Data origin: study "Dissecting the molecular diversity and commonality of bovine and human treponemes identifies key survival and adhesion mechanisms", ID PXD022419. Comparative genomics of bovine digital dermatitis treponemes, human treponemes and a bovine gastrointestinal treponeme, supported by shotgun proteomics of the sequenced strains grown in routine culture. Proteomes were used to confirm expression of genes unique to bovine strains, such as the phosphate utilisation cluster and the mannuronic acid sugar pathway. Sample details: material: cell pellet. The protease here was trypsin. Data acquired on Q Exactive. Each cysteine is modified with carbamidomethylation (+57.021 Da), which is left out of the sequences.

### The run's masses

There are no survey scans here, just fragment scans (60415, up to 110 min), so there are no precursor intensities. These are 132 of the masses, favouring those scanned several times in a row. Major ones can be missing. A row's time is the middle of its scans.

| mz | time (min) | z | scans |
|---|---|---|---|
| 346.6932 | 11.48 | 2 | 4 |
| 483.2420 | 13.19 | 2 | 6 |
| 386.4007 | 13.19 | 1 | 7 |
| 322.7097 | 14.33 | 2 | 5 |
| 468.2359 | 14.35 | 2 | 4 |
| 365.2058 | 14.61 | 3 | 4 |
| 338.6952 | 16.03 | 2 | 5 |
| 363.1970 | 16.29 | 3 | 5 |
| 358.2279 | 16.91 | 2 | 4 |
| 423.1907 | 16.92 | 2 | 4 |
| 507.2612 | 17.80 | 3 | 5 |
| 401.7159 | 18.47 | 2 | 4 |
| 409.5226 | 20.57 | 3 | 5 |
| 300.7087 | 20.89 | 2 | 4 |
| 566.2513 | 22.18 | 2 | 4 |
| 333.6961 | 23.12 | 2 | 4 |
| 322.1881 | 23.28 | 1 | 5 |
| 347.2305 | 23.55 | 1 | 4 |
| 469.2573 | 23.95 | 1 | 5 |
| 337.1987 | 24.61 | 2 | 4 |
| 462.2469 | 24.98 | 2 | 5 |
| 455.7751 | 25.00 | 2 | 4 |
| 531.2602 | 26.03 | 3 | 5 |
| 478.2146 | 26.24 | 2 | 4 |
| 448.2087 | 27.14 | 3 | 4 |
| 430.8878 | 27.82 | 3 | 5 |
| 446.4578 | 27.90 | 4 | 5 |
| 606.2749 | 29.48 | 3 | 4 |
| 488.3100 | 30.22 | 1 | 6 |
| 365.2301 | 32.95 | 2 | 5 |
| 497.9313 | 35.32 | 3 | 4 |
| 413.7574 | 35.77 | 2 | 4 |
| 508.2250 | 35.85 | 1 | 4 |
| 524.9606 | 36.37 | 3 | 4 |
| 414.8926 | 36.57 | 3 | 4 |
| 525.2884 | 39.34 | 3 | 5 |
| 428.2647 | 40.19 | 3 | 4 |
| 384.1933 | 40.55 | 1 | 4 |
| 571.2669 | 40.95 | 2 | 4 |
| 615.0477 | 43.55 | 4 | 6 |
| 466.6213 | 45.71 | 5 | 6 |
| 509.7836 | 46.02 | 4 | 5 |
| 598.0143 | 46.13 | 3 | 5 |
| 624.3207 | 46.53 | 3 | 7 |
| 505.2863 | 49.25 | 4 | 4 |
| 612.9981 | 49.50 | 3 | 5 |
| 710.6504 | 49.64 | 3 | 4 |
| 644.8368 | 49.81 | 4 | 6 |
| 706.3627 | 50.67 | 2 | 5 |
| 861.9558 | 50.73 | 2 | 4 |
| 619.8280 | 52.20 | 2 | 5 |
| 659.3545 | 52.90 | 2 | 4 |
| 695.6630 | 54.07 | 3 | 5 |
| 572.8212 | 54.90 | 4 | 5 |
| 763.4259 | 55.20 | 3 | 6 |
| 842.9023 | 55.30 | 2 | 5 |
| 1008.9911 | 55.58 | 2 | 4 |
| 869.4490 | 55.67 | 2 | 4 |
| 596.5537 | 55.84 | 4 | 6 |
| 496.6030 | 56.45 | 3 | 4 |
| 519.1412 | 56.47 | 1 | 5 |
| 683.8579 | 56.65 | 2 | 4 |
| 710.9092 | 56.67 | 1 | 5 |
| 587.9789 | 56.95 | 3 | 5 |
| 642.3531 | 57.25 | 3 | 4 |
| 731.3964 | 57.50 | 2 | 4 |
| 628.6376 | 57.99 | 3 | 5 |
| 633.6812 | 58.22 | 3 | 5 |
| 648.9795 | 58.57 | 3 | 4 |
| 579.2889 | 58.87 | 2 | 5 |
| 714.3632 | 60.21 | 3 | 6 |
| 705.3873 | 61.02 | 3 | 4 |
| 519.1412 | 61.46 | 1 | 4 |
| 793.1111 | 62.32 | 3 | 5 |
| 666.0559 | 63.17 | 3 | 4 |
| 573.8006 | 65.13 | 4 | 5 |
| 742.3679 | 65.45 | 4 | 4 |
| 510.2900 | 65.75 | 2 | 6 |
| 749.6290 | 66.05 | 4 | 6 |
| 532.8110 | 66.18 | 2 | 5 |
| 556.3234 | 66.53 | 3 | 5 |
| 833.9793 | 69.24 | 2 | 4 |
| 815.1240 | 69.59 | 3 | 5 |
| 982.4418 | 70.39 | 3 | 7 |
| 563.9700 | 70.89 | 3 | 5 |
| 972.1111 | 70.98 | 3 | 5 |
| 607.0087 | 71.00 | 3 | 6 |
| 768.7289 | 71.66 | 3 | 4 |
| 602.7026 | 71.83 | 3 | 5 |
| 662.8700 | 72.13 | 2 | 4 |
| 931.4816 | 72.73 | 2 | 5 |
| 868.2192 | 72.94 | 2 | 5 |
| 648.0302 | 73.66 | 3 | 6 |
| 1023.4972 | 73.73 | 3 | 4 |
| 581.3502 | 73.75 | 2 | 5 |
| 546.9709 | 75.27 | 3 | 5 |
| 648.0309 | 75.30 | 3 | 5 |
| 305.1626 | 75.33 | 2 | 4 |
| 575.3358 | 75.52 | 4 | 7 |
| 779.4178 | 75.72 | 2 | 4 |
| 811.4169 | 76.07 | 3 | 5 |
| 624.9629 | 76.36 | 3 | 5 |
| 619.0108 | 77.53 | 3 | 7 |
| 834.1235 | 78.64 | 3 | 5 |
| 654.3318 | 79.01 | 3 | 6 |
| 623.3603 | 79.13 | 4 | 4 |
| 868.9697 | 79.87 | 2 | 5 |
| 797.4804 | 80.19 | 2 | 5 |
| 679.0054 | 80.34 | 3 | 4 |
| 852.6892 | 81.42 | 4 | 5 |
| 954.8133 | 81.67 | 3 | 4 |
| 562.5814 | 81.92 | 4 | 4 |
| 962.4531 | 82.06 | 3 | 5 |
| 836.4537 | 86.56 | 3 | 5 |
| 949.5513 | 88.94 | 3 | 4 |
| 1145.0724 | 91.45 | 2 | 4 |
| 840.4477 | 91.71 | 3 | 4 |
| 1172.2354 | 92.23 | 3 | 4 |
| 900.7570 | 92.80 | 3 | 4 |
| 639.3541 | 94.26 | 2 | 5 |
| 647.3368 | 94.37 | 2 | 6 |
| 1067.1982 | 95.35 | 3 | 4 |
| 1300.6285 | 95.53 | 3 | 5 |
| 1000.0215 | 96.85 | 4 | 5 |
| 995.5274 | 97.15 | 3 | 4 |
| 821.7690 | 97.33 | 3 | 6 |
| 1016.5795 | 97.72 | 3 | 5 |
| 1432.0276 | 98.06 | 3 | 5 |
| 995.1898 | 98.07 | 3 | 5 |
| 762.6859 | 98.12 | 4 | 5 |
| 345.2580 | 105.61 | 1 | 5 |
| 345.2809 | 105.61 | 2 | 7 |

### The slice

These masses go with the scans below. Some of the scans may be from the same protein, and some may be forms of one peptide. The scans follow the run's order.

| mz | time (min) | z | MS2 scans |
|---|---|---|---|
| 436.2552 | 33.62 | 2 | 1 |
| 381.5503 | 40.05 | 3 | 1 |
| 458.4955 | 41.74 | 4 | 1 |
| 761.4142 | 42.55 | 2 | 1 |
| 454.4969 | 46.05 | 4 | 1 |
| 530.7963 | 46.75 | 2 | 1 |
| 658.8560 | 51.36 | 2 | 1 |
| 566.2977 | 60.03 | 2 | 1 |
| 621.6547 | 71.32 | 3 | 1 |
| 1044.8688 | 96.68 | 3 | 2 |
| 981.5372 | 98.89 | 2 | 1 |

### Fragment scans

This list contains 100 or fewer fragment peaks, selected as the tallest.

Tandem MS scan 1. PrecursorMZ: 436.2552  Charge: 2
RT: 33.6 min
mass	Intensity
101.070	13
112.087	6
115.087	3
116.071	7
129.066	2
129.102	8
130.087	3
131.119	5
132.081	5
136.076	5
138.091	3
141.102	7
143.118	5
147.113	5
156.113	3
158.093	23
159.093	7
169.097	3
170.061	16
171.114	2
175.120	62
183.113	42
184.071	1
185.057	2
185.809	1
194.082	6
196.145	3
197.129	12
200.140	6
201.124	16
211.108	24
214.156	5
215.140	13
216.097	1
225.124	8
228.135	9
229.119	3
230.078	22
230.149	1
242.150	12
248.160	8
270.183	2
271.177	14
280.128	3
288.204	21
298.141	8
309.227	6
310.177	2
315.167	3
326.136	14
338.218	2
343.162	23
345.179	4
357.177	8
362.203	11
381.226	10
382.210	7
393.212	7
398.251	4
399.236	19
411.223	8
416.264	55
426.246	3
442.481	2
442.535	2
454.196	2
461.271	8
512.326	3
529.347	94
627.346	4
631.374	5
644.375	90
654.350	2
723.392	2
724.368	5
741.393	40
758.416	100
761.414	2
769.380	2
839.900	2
Fragment ions:
175.120 y1 +R
288.204 y2 +L
416.264 y3 +Q
529.347 y4 +I
644.375 y5 +D
758.416 y6 +N
228.135 b2 +LN
343.162 b3 +D
158.093 y1-17
271.177 y2-17
398.251 y3-18
399.236 y3-17
512.326 y4-17
627.346 y5-17
741.393 y6-17
211.108 b2-17
326.136 b3-17
200.140 a2
315.167 a3
201.124 internal DI-28
214.156 internal IQ-28
229.119 internal DI
230.078 internal ND
242.150 internal IQ
357.177 internal DIQ
101.070 imm(Q)
112.087 imm(R-17)
Sequence: LNDIQLR, probability 99%
Protein: IrrE N-terminal-like domain-containing protein (TPHV1_30112, A0A0B7GXA6, Treponema phagedenis)

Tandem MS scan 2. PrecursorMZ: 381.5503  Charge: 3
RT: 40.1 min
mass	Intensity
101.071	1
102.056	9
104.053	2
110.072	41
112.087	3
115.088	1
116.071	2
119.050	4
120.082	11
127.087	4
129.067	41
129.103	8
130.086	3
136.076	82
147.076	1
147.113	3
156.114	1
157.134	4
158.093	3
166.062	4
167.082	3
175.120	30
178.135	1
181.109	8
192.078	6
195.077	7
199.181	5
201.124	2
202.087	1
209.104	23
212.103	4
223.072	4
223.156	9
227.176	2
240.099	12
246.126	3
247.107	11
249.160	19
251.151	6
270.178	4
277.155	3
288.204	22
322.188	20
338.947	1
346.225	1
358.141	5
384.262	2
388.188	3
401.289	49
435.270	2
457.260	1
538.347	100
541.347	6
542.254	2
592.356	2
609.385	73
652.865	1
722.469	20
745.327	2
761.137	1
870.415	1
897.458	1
Fragment ions:
175.120 y1 +R
288.204 y2 +I
401.289 y3 +I
538.347 y4 +H
609.385 y5 +A
722.469 y6 +L
158.093 y1-17
384.262 y3-17
592.356 y5-17
240.099 b2-18
102.056 a1
181.109 internal AH-28
199.181 internal II-28
209.104 internal AH
223.156 internal HI-28
227.176 internal II
249.160 internal YL-28
251.151 internal HI
277.155 internal YL
322.188 internal LAH
435.270 internal LAHI
101.071 imm(Q)
110.072 imm(H)
112.087 imm(R-17)
136.076 imm(Y)
Sequence: EQYLAHIIR, probability 99%
Protein: IrrE N-terminal-like domain-containing protein (TPHV1_30112, A0A0B7GXA6, Treponema phagedenis)

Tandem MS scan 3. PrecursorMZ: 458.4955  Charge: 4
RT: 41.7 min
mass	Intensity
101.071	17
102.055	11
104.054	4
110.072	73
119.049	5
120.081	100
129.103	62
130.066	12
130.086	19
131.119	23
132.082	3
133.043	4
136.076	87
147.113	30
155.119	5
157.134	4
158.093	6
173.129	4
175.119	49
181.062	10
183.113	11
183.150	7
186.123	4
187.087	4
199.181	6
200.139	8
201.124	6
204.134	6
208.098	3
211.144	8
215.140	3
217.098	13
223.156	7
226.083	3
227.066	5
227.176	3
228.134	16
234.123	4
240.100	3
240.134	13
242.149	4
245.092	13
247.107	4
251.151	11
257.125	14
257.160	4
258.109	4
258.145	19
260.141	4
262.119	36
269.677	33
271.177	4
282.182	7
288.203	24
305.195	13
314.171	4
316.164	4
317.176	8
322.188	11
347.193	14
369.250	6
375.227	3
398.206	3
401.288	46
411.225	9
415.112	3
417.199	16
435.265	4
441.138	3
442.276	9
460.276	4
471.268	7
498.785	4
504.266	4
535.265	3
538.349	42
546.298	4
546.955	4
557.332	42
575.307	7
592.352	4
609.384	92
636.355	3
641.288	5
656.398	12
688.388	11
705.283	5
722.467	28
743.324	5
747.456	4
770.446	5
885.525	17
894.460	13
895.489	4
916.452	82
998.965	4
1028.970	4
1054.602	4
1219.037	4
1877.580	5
Compared with scan 2, the neutral mass is about 688.32 Da heavier. The peaks in common include that scan's y1, y2, y3, y4, y5 and y6.
Fragment ions:
175.119 y1 +R
288.203 y2 +I
401.288 y3 +I
538.349 y4 +H
269.677 y4^2
609.384 y5 +A
305.195 y5^2
722.467 y6 +L
885.525 y7 +Y
398.206 y13^4
242.149 b2 +IQ
158.093 y1-17
271.177 y2-17
592.352 y5-17
498.785 y8-17^2
322.188 internal LAH
101.071 imm(Q)
102.055 imm(E)
104.054 imm(M)
110.072 imm(H)
136.076 imm(Y)
Sequence: IQDGM(+15.99)KEQYLAHIIR, probability 99%
Protein: IrrE N-terminal-like domain-containing protein (TPHV1_30112, A0A0B7GXA6, Treponema phagedenis)
Probable second peptide in the scan: LNLAEIDK (2+), giving y1 147.113, b2 228.134, y3 375.227, y4 504.266, y5 575.307, y6 688.388

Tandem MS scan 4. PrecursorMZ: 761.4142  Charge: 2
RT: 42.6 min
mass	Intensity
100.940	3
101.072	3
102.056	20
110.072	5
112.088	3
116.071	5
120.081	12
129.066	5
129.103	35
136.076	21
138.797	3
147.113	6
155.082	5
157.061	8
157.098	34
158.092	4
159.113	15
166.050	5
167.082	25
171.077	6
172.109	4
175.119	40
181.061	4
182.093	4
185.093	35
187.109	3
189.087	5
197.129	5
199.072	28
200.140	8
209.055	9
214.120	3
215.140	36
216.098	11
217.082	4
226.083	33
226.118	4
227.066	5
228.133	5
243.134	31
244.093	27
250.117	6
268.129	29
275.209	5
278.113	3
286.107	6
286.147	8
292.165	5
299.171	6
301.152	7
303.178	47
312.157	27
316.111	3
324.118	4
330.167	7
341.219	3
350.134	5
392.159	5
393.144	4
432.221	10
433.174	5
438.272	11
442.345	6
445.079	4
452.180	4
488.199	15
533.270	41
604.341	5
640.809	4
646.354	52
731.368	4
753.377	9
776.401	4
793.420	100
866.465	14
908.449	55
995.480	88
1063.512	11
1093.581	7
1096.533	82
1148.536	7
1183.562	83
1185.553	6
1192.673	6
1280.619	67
Fragment ions:
147.113 y1 +K
275.209 y2 +K
438.272 y3 +Y
753.377 y6 +ADE
866.465 y7 +I
243.134 b2 +IE
330.167 b3 +S
129.103 y1-18
312.157 b3-18
215.140 a2
102.056 imm(E)
136.076 imm(Y)
Sequence: IESVNIIADEYKK, probability 90%
Protein: IrrE N-terminal-like domain-containing protein (TPHV1_30112, A0A0B7GXA6, Treponema phagedenis)
Probable second peptide in the scan: ENPSTSDFLTEQR (2+), giving y1 175.119, b2 244.093, y2 303.178, y3 432.221, y4 533.270, y5 646.354, y6 793.420, y7 908.449, y8 995.480, y9 1096.533, y10 1183.562, y11 1280.619

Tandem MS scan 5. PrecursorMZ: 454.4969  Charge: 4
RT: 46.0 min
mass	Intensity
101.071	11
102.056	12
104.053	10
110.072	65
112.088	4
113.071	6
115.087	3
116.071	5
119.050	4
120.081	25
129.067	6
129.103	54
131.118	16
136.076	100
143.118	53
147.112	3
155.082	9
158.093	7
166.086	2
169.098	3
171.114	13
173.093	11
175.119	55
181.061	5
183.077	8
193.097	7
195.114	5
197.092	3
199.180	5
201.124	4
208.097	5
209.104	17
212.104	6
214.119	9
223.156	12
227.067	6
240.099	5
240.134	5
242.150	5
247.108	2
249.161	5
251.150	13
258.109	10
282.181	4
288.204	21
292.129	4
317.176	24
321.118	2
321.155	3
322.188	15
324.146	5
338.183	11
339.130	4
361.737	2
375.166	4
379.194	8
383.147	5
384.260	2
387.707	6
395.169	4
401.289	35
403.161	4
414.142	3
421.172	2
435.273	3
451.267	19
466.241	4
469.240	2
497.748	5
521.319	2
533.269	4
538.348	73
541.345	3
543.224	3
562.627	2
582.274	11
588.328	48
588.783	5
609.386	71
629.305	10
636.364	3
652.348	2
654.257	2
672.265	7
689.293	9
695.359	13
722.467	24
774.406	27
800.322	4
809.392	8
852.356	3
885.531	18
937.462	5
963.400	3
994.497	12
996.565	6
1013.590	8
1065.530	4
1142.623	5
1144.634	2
Compared with scan 3, the neutral mass is about 15.99 Da lighter. Recurring here: scan 3's b2, y1, y2, y3, y4, y5, y6 and y7.
Fragment ions:
175.119 y1 +R
288.204 y2 +I
401.289 y3 +I
538.348 y4 +H
609.386 y5 +A
722.467 y6 +L
361.737 y6^2
885.531 y7 +Y
1013.590 y8 +Q
1142.623 y9 +E
242.150 b2 +IQ
158.093 y1-17
384.260 y3-17
521.319 y4-17
996.565 y8-17
209.104 internal AH
223.156 internal HI-28
240.099 internal EQ-18
251.150 internal HI
258.109 internal EQ
292.129 internal QY
322.188 internal LAH
403.161 internal EQY-18
421.172 internal EQY
435.273 internal LAHI
101.071 imm(Q)
102.056 imm(E)
104.053 imm(M)
110.072 imm(H)
112.088 imm(R-17)
136.076 imm(Y)
Sequence: IQDGMKEQYLAHIIR, probability 99%
Protein: IrrE N-terminal-like domain-containing protein (TPHV1_30112, A0A0B7GXA6, Treponema phagedenis)

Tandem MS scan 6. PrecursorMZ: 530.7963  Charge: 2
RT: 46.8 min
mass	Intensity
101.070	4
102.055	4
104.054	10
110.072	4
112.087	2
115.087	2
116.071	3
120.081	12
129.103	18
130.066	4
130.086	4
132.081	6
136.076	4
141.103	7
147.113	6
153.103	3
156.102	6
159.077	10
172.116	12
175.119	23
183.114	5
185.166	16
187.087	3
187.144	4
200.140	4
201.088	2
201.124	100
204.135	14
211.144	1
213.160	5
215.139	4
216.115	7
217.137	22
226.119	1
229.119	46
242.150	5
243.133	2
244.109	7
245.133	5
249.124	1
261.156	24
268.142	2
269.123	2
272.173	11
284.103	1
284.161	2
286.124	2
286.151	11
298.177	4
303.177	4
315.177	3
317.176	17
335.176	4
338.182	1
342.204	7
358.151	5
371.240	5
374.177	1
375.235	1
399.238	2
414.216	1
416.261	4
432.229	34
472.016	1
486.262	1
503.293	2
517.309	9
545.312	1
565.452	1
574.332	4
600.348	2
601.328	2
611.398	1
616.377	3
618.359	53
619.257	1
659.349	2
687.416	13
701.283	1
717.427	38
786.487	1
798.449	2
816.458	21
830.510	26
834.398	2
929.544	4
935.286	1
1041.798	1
Fragment ions:
175.119 y1 +R
375.235 y3 +LS
503.293 y4 +Q
616.377 y5 +I
687.416 y6 +A
816.458 y7 +E
929.544 y8 +L
245.133 b2 +ML
374.177 b3 +E
486.262 y4-17
798.449 y7-18
217.137 a2
101.070 imm(Q)
102.055 imm(E)
104.054 imm(M)
112.087 imm(R-17)
Sequence: MLEAIQLSR, probability 90%
Protein: Type-4 uracil-DNA glycosylase (FUT82_09590, A0A0B7GY91, Treponema phagedenis)
Probable second peptide in the scan: DILVTTIQR (2+), giving b2 229.119, y2 303.177, b3 342.204, y3 416.261, y4 517.309, y5 618.359, y6 717.427, y7 830.510

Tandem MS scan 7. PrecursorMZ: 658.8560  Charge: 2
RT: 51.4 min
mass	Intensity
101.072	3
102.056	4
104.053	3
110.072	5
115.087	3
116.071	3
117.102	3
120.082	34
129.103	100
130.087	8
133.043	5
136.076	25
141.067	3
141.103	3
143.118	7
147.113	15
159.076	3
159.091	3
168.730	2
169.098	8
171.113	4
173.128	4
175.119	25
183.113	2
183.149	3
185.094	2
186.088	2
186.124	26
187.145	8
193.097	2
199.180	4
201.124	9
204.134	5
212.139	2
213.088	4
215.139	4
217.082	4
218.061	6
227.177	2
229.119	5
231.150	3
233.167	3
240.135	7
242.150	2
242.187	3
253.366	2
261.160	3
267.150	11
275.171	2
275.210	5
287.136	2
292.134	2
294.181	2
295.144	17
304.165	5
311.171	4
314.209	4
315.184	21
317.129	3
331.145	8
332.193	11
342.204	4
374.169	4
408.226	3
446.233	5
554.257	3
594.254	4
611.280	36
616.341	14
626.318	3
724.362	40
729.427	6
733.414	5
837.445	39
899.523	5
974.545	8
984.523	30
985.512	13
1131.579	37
Fragment ions:
175.119 y1 +R
304.165 y2 +E
554.257 y4 +YS
611.280 y5 +G
724.362 y6 +I
837.445 y7 +L
984.523 y8 +F
1131.579 y9 +F
186.124 b2 +GK
287.136 y2-17
374.169 y3-17
594.254 y5-17
169.098 b2-17
315.184 b3-18
143.118 internal IG-28
171.113 internal IG
199.180 internal LI-28
217.082 internal SE
227.177 internal LI
233.167 internal FL-28
261.160 internal FL
267.150 internal FF-28
295.144 internal FF
408.226 internal FFL
102.056 imm(E)
120.082 imm(F)
136.076 imm(Y)
Sequence: GKFFLIGYSER, probability 99%
Protein: IrrE N-terminal-like domain-containing protein (TPHV1_30112, A0A0B7GXA6, Treponema phagedenis)

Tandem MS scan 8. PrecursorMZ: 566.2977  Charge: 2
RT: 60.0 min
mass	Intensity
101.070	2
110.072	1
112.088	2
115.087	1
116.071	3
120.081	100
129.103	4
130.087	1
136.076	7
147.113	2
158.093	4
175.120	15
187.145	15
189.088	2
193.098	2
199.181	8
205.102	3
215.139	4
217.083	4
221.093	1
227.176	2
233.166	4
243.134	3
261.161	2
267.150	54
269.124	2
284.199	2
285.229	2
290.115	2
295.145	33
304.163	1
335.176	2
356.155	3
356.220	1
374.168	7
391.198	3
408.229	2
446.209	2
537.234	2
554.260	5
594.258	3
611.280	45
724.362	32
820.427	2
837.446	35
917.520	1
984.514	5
Against scan 7, this peptide measures about 185.12 Da lighter. Shared peaks include that scan's y1, y2, y4, y5, y6, y7 and y8.
Fragment ions:
175.120 y1 +R
304.163 y2 +E
391.198 y3 +S
554.260 y4 +Y
611.280 y5 +G
724.362 y6 +I
837.446 y7 +L
984.514 y8 +F
295.145 b2 +FF
408.229 b3 +L
158.093 y1-17
374.168 y3-17
537.234 y4-17
594.258 y5-17
820.427 y7-17
267.150 a2
189.088 internal SE-28
193.098 internal GY-28
199.181 internal LI-28
217.083 internal SE
221.093 internal GY
227.176 internal LI
233.166 internal FL-28
261.161 internal FL
284.199 internal LIG
112.088 imm(R-17)
120.081 imm(F)
136.076 imm(Y)
Sequence: FFLIGYSER, probability 99%
Protein: IrrE N-terminal-like domain-containing protein (TPHV1_30112, A0A0B7GXA6, Treponema phagedenis)

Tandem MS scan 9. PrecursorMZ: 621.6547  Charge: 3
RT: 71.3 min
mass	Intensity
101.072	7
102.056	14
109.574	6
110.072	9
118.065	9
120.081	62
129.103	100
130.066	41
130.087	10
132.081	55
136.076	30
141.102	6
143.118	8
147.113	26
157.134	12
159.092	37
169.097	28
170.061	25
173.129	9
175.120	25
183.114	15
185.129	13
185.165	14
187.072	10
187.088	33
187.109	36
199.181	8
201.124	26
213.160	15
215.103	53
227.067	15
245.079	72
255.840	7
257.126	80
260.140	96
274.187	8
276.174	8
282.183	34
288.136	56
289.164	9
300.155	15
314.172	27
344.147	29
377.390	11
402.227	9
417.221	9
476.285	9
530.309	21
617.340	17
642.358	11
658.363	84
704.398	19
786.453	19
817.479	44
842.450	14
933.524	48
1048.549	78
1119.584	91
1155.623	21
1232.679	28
Fragment ions:
175.120 y1 +R
289.164 y2 +N
417.221 y3 +Q
530.309 y4 +L
658.363 y5 +Q
786.453 y6 +K
933.524 y7 +F
1048.549 y8 +D
1119.584 y9 +A
1232.679 y10 +L
288.136 b2 +TW
260.140 a2
300.155 internal LAD
344.147 internal EDV
101.072 imm(Q)
102.056 imm(E)
120.081 imm(F)
159.092 imm(W)
Sequence: TWEDVLADFKQLQNR, probability 99%
Protein: IrrE N-terminal-like domain-containing protein (TPHV1_30112, A0A0B7GXA6, Treponema phagedenis)
Probable second peptide in the scan: DVVILLDSITR (2+), giving b2 215.103, b3 314.172, y4 476.285, y6 704.398, y7 817.479

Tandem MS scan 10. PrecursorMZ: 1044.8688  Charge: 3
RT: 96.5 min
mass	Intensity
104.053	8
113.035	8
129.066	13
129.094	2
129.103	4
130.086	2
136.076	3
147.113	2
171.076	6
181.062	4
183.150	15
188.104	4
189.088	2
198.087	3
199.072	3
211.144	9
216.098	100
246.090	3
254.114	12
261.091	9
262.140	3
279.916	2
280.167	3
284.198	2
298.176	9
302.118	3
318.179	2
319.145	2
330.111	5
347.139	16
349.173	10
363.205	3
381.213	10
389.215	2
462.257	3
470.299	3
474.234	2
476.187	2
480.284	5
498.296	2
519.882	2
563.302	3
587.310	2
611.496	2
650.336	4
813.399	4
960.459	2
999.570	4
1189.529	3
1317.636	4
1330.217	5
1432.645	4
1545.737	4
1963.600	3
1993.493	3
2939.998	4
Fragment ions:
147.113 y1 +K
262.140 y2 +D
349.173 y3 +S
462.257 y4 +I
563.302 y5 +T
650.336 y6 +S
813.399 y7 +Y
960.459 y8 +F
1189.529 y10 +ND
1317.636 y11 +K
1432.645 y12 +D
1545.737 y13 +L
216.098 b2 +TN
347.139 b3 +M
476.187 b4 +E
129.103 y1-18
130.086 y1-17
198.087 b2-18
199.072 b2-17
330.111 b3-17
188.104 a2
319.145 a3
171.076 internal ST-18
183.150 internal PL-28
189.088 internal ST
211.144 internal PL
246.090 internal NM
261.091 internal ME
280.167 internal PLS-18
284.198 internal GIL
298.176 internal PLS
318.179 internal FGI
470.299 internal ILDK
498.296 internal PLSTV
104.053 imm(M)
136.076 imm(Y)
Sequence: TNMEPLSTVFGILAILDKNDFYSTISDK, probability 99%
Protein: IrrE N-terminal-like domain-containing protein (TPHV1_30112, A0A0B7GXA6, Treponema phagedenis)

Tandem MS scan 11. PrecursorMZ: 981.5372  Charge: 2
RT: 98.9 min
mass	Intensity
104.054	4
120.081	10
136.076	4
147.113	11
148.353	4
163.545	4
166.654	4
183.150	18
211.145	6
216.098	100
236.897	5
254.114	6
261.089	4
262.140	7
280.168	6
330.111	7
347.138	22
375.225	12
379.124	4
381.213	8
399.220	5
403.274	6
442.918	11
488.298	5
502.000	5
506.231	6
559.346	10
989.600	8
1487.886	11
Relative to scan 10, this peptide measures about 1170.52 Da lighter. The peaks in common include that scan's b2, b3, y1 and y2.
Fragment ions:
147.113 y1 +K
262.140 y2 +D
375.225 y3 +L
559.346 y5 +AI
989.600 y9
216.098 b2 +TN
347.138 b3 +M
330.111 b3-17
183.150 internal PL-28
211.145 internal PL
261.089 internal ME
104.054 imm(M)
120.081 imm(F)
Sequence: TNMEPLSTVFGILAILDK, probability 90%
Protein: IrrE N-terminal-like domain-containing protein (TPHV1_30112, A0A0B7GXA6, Treponema phagedenis)

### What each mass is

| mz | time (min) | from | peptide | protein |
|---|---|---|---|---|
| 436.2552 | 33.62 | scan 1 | LNDIQLR | IrrE N-terminal-like domain-containing protein (A0A0B7GXA6) |
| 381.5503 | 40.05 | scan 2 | EQYLAHIIR | IrrE N-terminal-like domain-containing protein (A0A0B7GXA6) |
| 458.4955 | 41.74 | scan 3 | IQDGM(+15.99)KEQYLAHIIR | IrrE N-terminal-like domain-containing protein (A0A0B7GXA6) |
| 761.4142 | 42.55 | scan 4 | IESVNIIADEYKK | IrrE N-terminal-like domain-containing protein (A0A0B7GXA6) |
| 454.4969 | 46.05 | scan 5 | IQDGMKEQYLAHIIR | IrrE N-terminal-like domain-containing protein (A0A0B7GXA6) |
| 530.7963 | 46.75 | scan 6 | MLEAIQLSR | Type-4 uracil-DNA glycosylase (A0A0B7GY91) |
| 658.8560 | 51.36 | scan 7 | GKFFLIGYSER | IrrE N-terminal-like domain-containing protein (A0A0B7GXA6) |
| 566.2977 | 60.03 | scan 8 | FFLIGYSER | IrrE N-terminal-like domain-containing protein (A0A0B7GXA6) |
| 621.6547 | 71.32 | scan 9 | TWEDVLADFKQLQNR | IrrE N-terminal-like domain-containing protein (A0A0B7GXA6) |
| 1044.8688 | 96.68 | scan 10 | TNMEPLSTVFGILAILDKNDFYSTISDK | IrrE N-terminal-like domain-containing protein (A0A0B7GXA6) |
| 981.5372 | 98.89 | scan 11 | TNMEPLSTVFGILAILDK | IrrE N-terminal-like domain-containing protein (A0A0B7GXA6) |

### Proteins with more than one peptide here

- Scans 1, 2, 3, 4, 5, 7, 8, 9, 10 and 11: 9 peptides of IrrE N-terminal-like domain-containing protein (TPHV1_30112, A0A0B7GXA6, Treponema phagedenis). These scans cover residues 20-47, 85-102, 131-158 and 164-178 of its 186 residues.